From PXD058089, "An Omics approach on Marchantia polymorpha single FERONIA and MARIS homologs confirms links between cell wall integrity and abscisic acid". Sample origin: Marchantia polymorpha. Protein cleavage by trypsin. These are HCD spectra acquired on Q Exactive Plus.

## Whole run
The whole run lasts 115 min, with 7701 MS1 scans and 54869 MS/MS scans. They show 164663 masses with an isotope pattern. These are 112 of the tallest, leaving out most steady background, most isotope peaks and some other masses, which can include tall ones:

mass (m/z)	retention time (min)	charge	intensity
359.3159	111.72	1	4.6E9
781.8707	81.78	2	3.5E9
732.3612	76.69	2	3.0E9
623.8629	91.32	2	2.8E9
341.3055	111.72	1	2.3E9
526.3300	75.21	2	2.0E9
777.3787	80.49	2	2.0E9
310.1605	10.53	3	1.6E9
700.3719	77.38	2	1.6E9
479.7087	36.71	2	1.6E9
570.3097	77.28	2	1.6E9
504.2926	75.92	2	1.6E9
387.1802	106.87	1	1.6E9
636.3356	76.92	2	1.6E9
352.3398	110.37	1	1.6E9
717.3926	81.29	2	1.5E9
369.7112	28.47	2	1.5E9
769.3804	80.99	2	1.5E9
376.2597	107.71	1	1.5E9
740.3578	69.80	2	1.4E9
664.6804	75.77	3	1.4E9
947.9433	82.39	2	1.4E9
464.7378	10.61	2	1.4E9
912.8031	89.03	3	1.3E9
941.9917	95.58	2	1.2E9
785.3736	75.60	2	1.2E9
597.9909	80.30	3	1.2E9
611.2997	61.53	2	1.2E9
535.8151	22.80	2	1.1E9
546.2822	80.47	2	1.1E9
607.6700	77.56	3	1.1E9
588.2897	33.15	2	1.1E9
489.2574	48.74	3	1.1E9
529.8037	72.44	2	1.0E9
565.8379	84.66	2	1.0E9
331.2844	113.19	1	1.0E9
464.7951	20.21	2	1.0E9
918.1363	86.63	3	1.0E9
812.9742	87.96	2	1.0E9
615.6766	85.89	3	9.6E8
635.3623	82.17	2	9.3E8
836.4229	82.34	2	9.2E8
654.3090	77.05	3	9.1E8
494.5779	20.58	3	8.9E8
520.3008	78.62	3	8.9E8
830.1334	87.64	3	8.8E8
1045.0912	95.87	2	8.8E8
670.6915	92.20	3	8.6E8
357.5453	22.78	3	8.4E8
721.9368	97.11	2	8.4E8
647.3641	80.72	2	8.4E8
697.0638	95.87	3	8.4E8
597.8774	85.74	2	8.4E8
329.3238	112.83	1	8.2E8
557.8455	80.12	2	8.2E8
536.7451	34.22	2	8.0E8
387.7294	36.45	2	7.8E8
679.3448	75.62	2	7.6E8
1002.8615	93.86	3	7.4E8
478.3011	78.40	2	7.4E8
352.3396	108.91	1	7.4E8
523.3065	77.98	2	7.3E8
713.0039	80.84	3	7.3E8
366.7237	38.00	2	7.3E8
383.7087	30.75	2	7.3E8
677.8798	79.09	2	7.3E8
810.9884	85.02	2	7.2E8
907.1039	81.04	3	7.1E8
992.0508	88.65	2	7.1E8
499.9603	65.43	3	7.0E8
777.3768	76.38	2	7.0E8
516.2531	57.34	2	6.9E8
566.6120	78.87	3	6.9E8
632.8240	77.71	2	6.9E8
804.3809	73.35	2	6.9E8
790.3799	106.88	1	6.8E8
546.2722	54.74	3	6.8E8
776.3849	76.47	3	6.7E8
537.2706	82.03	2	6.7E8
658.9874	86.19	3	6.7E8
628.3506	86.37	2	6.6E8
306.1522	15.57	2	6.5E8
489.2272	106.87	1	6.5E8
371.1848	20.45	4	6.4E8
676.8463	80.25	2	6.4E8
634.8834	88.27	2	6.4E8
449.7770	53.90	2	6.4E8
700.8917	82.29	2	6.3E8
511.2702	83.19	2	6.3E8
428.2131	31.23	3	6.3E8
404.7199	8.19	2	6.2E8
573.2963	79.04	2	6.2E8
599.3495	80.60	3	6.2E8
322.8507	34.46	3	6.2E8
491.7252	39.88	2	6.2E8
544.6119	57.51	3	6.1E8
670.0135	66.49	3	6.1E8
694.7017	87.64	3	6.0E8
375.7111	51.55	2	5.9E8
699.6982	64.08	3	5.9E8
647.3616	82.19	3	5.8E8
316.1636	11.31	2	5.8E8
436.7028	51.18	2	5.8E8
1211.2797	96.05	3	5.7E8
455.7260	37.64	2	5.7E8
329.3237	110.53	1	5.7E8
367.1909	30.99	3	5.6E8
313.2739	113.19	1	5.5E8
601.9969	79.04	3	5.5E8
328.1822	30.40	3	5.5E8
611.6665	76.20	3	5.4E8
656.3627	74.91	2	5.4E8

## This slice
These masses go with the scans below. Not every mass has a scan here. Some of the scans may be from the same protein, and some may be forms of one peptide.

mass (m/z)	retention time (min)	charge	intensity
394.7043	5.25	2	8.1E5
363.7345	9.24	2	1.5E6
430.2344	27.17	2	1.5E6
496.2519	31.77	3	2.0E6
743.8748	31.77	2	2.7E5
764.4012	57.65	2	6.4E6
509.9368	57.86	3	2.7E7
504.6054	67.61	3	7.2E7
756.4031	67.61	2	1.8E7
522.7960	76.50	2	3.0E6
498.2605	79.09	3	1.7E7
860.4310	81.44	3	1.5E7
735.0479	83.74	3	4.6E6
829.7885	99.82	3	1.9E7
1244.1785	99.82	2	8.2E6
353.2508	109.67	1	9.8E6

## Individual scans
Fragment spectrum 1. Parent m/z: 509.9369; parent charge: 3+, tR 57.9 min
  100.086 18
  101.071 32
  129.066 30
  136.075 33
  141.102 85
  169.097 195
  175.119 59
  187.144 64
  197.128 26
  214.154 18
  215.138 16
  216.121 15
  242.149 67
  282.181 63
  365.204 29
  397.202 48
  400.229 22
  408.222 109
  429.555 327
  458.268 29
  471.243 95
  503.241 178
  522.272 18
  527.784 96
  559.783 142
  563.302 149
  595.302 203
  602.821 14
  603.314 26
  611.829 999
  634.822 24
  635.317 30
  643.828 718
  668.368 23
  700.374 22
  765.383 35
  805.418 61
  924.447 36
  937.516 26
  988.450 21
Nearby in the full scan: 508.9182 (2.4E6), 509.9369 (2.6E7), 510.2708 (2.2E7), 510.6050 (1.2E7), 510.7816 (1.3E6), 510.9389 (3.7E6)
Proposed peptides:
1. GAIPALPDRDTVM[Oxidation]R (99%)
Source protein: fructokinase (AXG93_285s1090, A0A176VSY5)
Labelled peaks: 101.071 is a2+; 129.066 is b2+; 175.119 is y1+; 214.154 is a3+; 242.149 is b3+; 282.181 is int AIP; 365.204 is y6-CH4SO++; 397.202 is y6++; 429.555 is y11+++; 458.268 is y4-CH4SO+; 471.243 is y8-CH4SO++; 503.241 is y8++; 522.272 is y4+; 527.784 is y9-CH4SO++; 559.783 is y9++; 563.302 is y10-CH4SO++; 595.302 is y10++; 611.829 is y11-CH4SO++; 634.822 is y11-H2O++; 635.317 is y11-NH3++; 643.828 is y11++; 668.368 is y12-CH4SO++; 700.374 is y12++; 988.450 is y8-NH3+

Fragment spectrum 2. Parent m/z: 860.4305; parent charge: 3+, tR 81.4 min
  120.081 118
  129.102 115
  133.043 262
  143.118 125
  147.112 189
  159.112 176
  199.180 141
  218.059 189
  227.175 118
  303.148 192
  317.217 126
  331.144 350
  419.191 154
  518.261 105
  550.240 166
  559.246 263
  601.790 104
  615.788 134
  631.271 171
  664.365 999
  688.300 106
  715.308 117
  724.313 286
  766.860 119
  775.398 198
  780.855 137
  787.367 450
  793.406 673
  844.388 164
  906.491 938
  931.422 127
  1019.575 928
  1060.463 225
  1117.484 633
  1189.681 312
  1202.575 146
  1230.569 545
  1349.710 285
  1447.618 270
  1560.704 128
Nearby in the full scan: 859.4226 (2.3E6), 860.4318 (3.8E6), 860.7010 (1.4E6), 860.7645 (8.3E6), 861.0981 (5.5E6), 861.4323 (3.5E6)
Proposed peptides:
1. RGTNSDGVGSEGIC[Carbamidomethyl]GILIEPSYAVK (99%)
Source protein: Granulins domain-containing protein (AXG93_223s1220, A0A176W807)
Labelled peaks: 129.102 is y1-H2O+; 133.043 is imm C(cam); 147.112 is y1+; 159.112 is y3++; 199.180 is int IL-CO; 218.059 is int C[Carbamidomethyl]G; 227.175 is int IL; 317.217 is y3+; 331.144 is int GIC[Carbamidomethyl]; 419.191 is int PSYA; 518.261 is int PSYAV; 550.240 is b12-H2O++; 559.246 is b12++; 615.788 is b13++; 664.365 is y6+; 688.300 is b7+; 715.308 is b15-H2O++; 724.313 is b15++; 775.398 is y7-H2O+; 780.855 is b16++; 787.367 is b8+; 793.406 is y7+; 844.388 is b9+; 906.491 is y8+; 931.422 is b10+; 1019.575 is y9+; 1060.463 is b11+; 1117.484 is b12+; 1189.681 is y11+; 1202.575 is a13+; 1230.569 is b13+; 1349.710 is y12+; 1447.618 is b15+; 1560.704 is b16+

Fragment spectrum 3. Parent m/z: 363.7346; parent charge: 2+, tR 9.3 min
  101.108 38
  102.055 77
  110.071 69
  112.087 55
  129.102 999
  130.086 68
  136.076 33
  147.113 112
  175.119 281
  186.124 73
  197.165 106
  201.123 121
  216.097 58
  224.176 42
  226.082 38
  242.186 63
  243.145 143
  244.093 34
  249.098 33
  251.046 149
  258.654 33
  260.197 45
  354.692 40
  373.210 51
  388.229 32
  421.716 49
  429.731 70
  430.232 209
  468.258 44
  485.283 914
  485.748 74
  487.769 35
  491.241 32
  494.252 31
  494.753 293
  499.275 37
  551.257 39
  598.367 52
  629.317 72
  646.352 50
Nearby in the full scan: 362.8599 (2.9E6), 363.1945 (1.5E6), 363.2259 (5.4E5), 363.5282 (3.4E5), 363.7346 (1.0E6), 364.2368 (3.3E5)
Proposed peptides:
1. KIPGVGR (95%)
Source protein: UmuC domain-containing protein (Mp_4g03530, A0AAF6B5W3)
Labelled peaks: 101.108 is a1+; 112.087 is imm R-NH3; 175.119 is y1+; 224.176 is b2-H2O+; 242.186 is b2+; 243.145 is y5++; 388.229 is y4+; 468.258 is y5-NH3+; 485.283 is y5+; 598.367 is y6+

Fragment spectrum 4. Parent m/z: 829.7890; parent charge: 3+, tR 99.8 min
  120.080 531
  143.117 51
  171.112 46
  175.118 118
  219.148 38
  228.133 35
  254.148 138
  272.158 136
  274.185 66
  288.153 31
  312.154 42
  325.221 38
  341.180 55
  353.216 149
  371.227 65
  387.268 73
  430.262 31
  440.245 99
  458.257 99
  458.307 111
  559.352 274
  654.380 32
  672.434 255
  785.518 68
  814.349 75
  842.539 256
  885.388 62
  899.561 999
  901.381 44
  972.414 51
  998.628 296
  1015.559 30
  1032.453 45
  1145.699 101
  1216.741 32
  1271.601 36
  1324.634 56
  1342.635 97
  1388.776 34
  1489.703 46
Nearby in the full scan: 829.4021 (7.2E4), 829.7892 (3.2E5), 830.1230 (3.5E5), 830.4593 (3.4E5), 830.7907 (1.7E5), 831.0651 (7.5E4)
Proposed peptides:
1. GLTVSPVDTTGAGDAFVGGLLTALVR (99%)
Source protein: fructokinase (AXG93_285s1090, A0A176VSY5)
Labelled peaks: 120.080 is imm F; 143.117 is a2+; 171.112 is b2+; 175.118 is y1+; 228.133 is int GGL; 254.148 is b3-H2O+; 272.158 is b3+; 274.185 is y2+; 288.153 is int TVS; 312.154 is int PVD; 353.216 is b4-H2O+; 371.227 is b4+; 387.268 is y3+; 430.262 is a5+; 440.245 is b5-H2O+; 458.257 is b5+; 458.307 is y4+; 559.352 is y5+; 654.380 is b7+; 672.434 is y6+; 785.518 is y7+; 842.539 is y8+; 899.561 is y9+; 998.628 is y10+; 1145.699 is y11+; 1216.741 is y12+; 1271.601 is b14+; 1324.634 is b15-H2O+; 1342.635 is b15+; 1388.776 is y14+; 1489.703 is b16+

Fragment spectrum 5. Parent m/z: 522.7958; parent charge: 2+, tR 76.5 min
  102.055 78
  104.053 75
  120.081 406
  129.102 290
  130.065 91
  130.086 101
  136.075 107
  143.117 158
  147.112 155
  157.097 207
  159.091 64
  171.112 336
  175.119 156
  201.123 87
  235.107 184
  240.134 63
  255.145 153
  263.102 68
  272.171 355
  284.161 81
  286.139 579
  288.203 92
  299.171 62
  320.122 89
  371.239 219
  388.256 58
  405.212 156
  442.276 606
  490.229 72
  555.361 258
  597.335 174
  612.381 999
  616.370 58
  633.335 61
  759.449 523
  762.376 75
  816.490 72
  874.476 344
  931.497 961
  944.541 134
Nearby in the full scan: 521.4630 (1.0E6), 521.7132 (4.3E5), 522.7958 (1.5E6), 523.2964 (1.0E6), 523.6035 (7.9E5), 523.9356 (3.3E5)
Proposed peptides:
1. IGDFGLAVPR (99%)
Source protein: Protein kinase domain-containing protein (Mp_4g14080, A0AAF6B9Q9)
Labelled peaks: 120.081 is imm F; 143.117 is a2+; 171.112 is b2+; 175.119 is y1+; 235.107 is int DF-CO; 255.145 is y2-NH3+; 263.102 is int DF; 272.171 is y2+; 286.139 is b3+; 320.122 is int GDF; 371.239 is y3+; 442.276 is y4+; 490.229 is b5+; 555.361 is y5+; 612.381 is y6+; 759.449 is y7+; 874.476 is y8+; 931.497 is y9+

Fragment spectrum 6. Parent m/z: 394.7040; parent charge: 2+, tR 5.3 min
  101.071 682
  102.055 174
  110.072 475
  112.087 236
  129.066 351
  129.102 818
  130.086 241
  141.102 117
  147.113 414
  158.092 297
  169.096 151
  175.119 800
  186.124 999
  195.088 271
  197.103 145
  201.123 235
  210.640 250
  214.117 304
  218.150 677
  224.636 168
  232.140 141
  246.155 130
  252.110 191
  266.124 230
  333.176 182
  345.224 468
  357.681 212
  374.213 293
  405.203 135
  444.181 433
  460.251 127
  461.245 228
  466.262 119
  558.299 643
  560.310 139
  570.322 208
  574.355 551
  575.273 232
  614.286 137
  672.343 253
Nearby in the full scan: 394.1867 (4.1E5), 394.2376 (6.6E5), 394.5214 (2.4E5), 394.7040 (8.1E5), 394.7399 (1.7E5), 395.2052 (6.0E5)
Proposed peptides: unknown

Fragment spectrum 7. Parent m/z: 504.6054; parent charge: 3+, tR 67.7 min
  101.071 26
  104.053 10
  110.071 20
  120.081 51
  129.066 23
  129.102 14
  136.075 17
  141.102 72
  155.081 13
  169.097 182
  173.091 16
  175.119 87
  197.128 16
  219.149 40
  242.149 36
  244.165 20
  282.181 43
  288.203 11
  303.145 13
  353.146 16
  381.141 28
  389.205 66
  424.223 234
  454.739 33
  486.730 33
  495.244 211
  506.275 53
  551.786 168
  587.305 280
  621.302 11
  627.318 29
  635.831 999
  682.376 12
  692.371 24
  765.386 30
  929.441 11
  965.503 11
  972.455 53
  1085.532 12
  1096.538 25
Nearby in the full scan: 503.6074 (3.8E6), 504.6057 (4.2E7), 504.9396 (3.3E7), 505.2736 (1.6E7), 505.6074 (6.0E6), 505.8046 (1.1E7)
Compared with scan 1, this peptide measures about 15.99 Da lighter. Shared peaks include scan 1's b2+, b3+ and y1+. Moved by the same mass, divided by the ion's charge: that scan's y4+ to 506.275, y6++ to 389.205, y8++ to 495.244, y9++ to 551.786, y10++ to 587.305.
Proposed peptides:
1. GAIPALPDRDTVMR (99%)
Source protein: fructokinase (AXG93_285s1090, A0A176VSY5)
Labelled peaks: 101.071 is a2+; 104.053 is imm M; 129.066 is b2+; 141.102 is int PA-CO; 169.097 is int PA; 175.119 is y1+; 242.149 is b3+; 282.181 is int AIP; 389.205 is y6++; 424.223 is y11+++; 486.730 is y8-NH3++; 495.244 is y8++; 506.275 is y4+; 551.786 is y9++; 587.305 is y10++; 621.302 is y5+; 627.318 is y11-NH3++; 635.831 is y11++; 692.371 is y12++; 972.455 is y8-NH3+; 1085.532 is y9-NH3+

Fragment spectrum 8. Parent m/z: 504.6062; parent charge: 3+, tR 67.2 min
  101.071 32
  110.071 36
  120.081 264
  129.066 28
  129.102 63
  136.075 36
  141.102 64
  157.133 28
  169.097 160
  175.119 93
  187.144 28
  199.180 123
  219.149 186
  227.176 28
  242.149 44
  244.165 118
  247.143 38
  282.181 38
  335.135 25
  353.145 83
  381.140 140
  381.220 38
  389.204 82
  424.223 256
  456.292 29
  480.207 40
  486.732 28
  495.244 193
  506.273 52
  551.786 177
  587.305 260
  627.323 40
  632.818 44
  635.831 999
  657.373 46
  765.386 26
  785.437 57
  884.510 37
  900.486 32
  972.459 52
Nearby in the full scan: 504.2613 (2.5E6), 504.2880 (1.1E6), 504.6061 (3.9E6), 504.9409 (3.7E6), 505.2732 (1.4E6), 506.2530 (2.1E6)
Same precursor as scan 7. The peaks in common include scan 7's y1+, y4+, y6++, y8++, y9++, y10++, y11++ and y11+++.
Proposed peptides:
1. GAIPALPDRDTVMR (99%)
Source protein: fructokinase (AXG93_285s1090, A0A176VSY5)
Labelled peaks: 101.071 is a2+; 129.066 is b2+; 141.102 is int PA-CO; 169.097 is int PA; 175.119 is y1+; 242.149 is b3+; 282.181 is int AIP; 389.204 is y6++; 424.223 is y11+++; 486.732 is y8-NH3++; 495.244 is y8++; 506.273 is y4+; 551.786 is y9++; 587.305 is y10++; 627.323 is y11-NH3++; 635.831 is y11++; 972.459 is y8-NH3+

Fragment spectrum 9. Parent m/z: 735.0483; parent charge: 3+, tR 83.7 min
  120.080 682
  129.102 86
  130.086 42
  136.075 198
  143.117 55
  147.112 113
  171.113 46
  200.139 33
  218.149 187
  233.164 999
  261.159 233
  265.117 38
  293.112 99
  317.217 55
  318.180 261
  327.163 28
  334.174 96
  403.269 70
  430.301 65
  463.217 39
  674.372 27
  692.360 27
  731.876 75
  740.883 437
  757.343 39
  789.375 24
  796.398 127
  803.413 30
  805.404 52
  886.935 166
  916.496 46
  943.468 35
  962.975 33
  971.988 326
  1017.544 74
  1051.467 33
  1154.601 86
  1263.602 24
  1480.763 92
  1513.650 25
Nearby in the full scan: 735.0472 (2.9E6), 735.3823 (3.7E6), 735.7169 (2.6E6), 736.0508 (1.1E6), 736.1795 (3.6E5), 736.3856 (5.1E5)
Proposed peptides:
1. FIGLYEPTQHTLEEDLVAK (99%)
Source protein: Prenylcysteine lyase domain-containing protein (AXG93_1054s1460, A0A176WMJ2)
Labelled peaks: 120.080 is imm F; 129.102 is y1-H2O+; 130.086 is y1-NH3+; 136.075 is imm Y; 143.117 is int IG-CO; 147.112 is y1+; 171.113 is int IG; 200.139 is y2-H2O+; 218.149 is y2+; 233.164 is a2+; 261.159 is b2+; 265.117 is int YE-CO; 293.112 is int YE; 317.217 is y3+; 318.180 is b3+; 327.163 is int PTQ; 334.174 is int GLY; 430.301 is y4+; 463.217 is int GLYE; 674.372 is y6+; 692.360 is y12++; 731.876 is y13-H2O++; 740.883 is y13++; 796.398 is y14-H2O++; 803.413 is y7+; 805.404 is y14++; 886.935 is y15++; 916.496 is y8+; 962.975 is y17-H2O++; 971.988 is y17++; 1017.544 is y9+; 1154.601 is y10+; 1480.763 is y13+

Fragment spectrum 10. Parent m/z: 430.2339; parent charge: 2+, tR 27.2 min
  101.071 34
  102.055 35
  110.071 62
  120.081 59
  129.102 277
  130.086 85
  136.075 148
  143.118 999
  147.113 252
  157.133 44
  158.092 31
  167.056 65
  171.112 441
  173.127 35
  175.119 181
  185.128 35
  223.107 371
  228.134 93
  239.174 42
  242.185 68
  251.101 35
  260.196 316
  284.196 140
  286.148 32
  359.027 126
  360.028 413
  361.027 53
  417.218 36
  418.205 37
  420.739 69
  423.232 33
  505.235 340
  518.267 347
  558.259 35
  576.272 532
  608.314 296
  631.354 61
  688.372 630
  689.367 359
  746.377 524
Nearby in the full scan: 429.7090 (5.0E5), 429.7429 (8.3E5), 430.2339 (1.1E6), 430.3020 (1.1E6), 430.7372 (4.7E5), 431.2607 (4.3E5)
Proposed peptides:
1. LGLASNER (99%)
Source protein: Prenylcysteine lyase domain-containing protein (AXG93_1054s1460, A0A176WMJ2)
Labelled peaks: 102.055 is imm E; 143.118 is a2+; 157.133 is int LA-CO; 158.092 is y1-NH3+; 171.112 is b2+; 175.119 is y1+; 185.128 is int LA; 284.196 is b3+; 286.148 is y2-H2O+; 418.205 is y3+; 505.235 is y4+; 558.259 is y5-H2O+; 576.272 is y5+; 746.377 is y7+
Another precursor seems to contribute: GIGITNQR, 2+, precursor 429.74. Ions: 228.134 is b3+; 417.218 is y3+; 518.267 is y4+; 631.354 is y5+; 688.372 is y6+

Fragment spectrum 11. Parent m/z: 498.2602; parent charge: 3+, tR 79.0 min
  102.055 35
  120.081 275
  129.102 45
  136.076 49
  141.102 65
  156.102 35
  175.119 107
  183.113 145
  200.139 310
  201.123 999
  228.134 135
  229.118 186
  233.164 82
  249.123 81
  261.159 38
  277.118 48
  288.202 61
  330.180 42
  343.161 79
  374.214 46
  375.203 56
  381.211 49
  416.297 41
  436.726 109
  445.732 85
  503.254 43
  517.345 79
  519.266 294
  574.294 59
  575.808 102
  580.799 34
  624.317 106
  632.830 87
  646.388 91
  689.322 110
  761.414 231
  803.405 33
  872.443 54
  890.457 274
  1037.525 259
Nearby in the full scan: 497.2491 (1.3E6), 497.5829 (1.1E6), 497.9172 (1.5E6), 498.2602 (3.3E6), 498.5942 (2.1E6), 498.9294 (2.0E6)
Proposed peptides:
1. DLNLFEDETKLR (99%)
Source protein: fructokinase (AXG93_285s1090, A0A176VSY5)
Labelled peaks: 102.055 is imm E; 120.081 is imm F; 175.119 is y1+; 200.139 is y3-NH3++; 201.123 is a2+; 228.134 is int LN; 229.118 is b2+; 233.164 is int LF-CO; 249.123 is int FE-CO; 261.159 is int LF; 277.118 is int FE; 288.202 is y2+; 343.161 is b3+; 375.203 is int NLF; 381.211 is y6++; 416.297 is y3+; 436.726 is y7-H2O++; 445.732 is y7++; 517.345 is y4+; 519.266 is y8++; 575.808 is y9++; 624.317 is y10-NH3++; 632.830 is y10++; 646.388 is y5+; 761.414 is y6+; 872.443 is y7-H2O+; 890.457 is y7+; 1037.525 is y8+
Another precursor seems to contribute: GGVIM[Oxidation]DVIDAEQAR, 3+, precursor 497.25. Ions: 374.214 is y3+; 503.254 is y4+; 574.294 is y5+; 689.322 is y6+

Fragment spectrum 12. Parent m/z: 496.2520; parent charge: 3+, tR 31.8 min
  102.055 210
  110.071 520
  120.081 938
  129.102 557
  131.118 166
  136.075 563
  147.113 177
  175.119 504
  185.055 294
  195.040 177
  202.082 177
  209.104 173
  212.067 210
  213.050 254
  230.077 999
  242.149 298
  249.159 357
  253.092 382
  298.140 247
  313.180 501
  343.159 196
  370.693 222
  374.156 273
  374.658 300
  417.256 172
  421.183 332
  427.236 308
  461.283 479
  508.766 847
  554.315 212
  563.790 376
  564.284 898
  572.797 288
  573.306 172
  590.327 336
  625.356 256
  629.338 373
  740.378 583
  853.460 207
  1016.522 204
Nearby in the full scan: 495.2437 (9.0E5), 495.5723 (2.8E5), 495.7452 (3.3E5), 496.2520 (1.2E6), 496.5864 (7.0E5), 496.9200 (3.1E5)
Proposed peptides:
1. DNLQYIDAHNRK (99%)
Source protein: Granulins domain-containing protein (AXG93_223s1220, A0A176W807)
Labelled peaks: 110.071 is imm H; 129.102 is y1-H2O+; 136.075 is imm Y; 147.113 is y1+; 202.082 is a2+; 209.104 is int AH; 212.067 is b2-H2O+; 213.050 is b2-NH3+; 230.077 is b2+; 242.149 is int LQ; 313.180 is y5++; 343.159 is b3+; 370.693 is y6++; 417.256 is y3+; 427.236 is y7++; 508.766 is y8++; 554.315 is y4+; 563.790 is y9-H2O++; 564.284 is y9-NH3++; 572.797 is y9++; 625.356 is y5+; 629.338 is y10++; 740.378 is y6+; 853.460 is y7+; 1016.522 is y8+

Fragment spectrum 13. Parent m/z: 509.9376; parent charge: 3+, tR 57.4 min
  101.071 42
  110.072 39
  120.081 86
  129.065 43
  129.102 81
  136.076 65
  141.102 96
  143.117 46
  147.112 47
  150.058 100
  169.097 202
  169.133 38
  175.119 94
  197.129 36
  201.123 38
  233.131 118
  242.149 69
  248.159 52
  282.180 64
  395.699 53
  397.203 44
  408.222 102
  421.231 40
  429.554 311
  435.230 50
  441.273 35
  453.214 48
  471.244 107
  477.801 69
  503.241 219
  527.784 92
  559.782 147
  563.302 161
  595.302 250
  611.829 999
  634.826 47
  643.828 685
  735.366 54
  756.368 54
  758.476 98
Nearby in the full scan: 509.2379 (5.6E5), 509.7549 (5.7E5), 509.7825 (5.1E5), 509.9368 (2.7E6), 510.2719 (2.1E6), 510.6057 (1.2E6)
The same precursor as scan 1. Shared peaks include scan 1's b3+, y1+, y6++, y8++, y9++, y10++, y11++ and y11+++.
Proposed peptides:
1. GAIPALPDRDTVM[Oxidation]R (99%)
Source protein: fructokinase (AXG93_285s1090, A0A176VSY5)
Labelled peaks: 101.071 is a2+; 129.065 is b2+; 175.119 is y1+; 242.149 is b3+; 282.180 is int AIP; 397.203 is y6++; 429.554 is y11+++; 471.244 is y8-CH4SO++; 503.241 is y8++; 527.784 is y9-CH4SO++; 559.782 is y9++; 563.302 is y10-CH4SO++; 595.302 is y10++; 611.829 is y11-CH4SO++; 634.826 is y11-H2O++; 643.828 is y11++

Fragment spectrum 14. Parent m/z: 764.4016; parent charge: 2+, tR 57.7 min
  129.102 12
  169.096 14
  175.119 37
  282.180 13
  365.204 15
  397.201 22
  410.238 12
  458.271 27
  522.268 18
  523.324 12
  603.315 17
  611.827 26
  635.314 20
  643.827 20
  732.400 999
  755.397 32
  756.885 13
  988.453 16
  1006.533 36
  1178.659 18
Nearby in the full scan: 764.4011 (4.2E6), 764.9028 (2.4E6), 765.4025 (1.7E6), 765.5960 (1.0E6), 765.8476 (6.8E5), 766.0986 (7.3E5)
Same neutral mass as scan 1, at another charge and at about the same time. Recurring here: scan 1's y1+, y4+ and y11++.
Proposed peptides:
1. GAIPALPDRDTVM[Oxidation]R (90%)
Source protein: fructokinase (AXG93_285s1090, A0A176VSY5)
Labelled peaks: 175.119 is y1+; 410.238 is b5+; 458.271 is y4-CH4SO+; 522.268 is y4+; 523.324 is b6+; 611.827 is y11-CH4SO++; 635.314 is y11-NH3++; 643.827 is y11++; 732.400 is prec-CH4SO++; 755.397 is prec-H2O++; 988.453 is y8-NH3+; 1006.533 is b10+

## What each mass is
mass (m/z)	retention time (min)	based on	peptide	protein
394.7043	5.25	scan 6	no label	-
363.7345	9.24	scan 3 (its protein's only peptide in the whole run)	KIPGVGR	UmuC domain-containing protein (A0AAF6B5W3) (rests on one peptide)
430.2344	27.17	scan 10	LGLASNER	Prenylcysteine lyase domain-containing protein (A0A176WMJ2)
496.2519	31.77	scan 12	DNLQYIDAHNRK	Granulins domain-containing protein (A0A176W807)
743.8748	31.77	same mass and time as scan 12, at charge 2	DNLQYIDAHNRK	Granulins domain-containing protein (A0A176W807)
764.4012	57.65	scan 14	GAIPALPDRDTVM[Oxidation]R	fructokinase (A0A176VSY5)
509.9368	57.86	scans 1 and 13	GAIPALPDRDTVM[Oxidation]R	fructokinase (A0A176VSY5)
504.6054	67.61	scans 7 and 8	GAIPALPDRDTVMR	fructokinase (A0A176VSY5)
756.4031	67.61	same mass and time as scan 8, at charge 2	GAIPALPDRDTVMR	fructokinase (A0A176VSY5)
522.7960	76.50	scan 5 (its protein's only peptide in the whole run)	IGDFGLAVPR	Protein kinase domain-containing protein (A0AAF6B9Q9) (rests on one peptide)
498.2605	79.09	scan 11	DLNLFEDETKLR	fructokinase (A0A176VSY5)
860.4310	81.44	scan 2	RGTNSDGVGSEGIC[Carbamidomethyl]GILIEPSYAVK	Granulins domain-containing protein (A0A176W807)
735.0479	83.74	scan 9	FIGLYEPTQHTLEEDLVAK	Prenylcysteine lyase domain-containing protein (A0A176WMJ2)
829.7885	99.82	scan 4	GLTVSPVDTTGAGDAFVGGLLTALVR	fructokinase (A0A176VSY5)
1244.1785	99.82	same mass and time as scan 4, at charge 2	GLTVSPVDTTGAGDAFVGGLLTALVR	fructokinase (A0A176VSY5)
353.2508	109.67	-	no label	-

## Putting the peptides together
- Scans 1, 4, 7, 8, 11, 13 and 14: 3 peptides of fructokinase (AXG93_285s1090, A0A176VSY5). These scans cover residues 452-489 and 507-520 of its 527 residues.
- Scans 2 and 12: 2 peptides of Granulins domain-containing protein (AXG93_223s1220, A0A176W807). These scans cover residues 106-117 and 365-389 of its 502 residues.
- Scans 9 and 10: 2 peptides of Prenylcysteine lyase domain-containing protein (AXG93_1054s1460, A0A176WMJ2). These scans cover residues 181-199 and 280-287 of its 473 residues.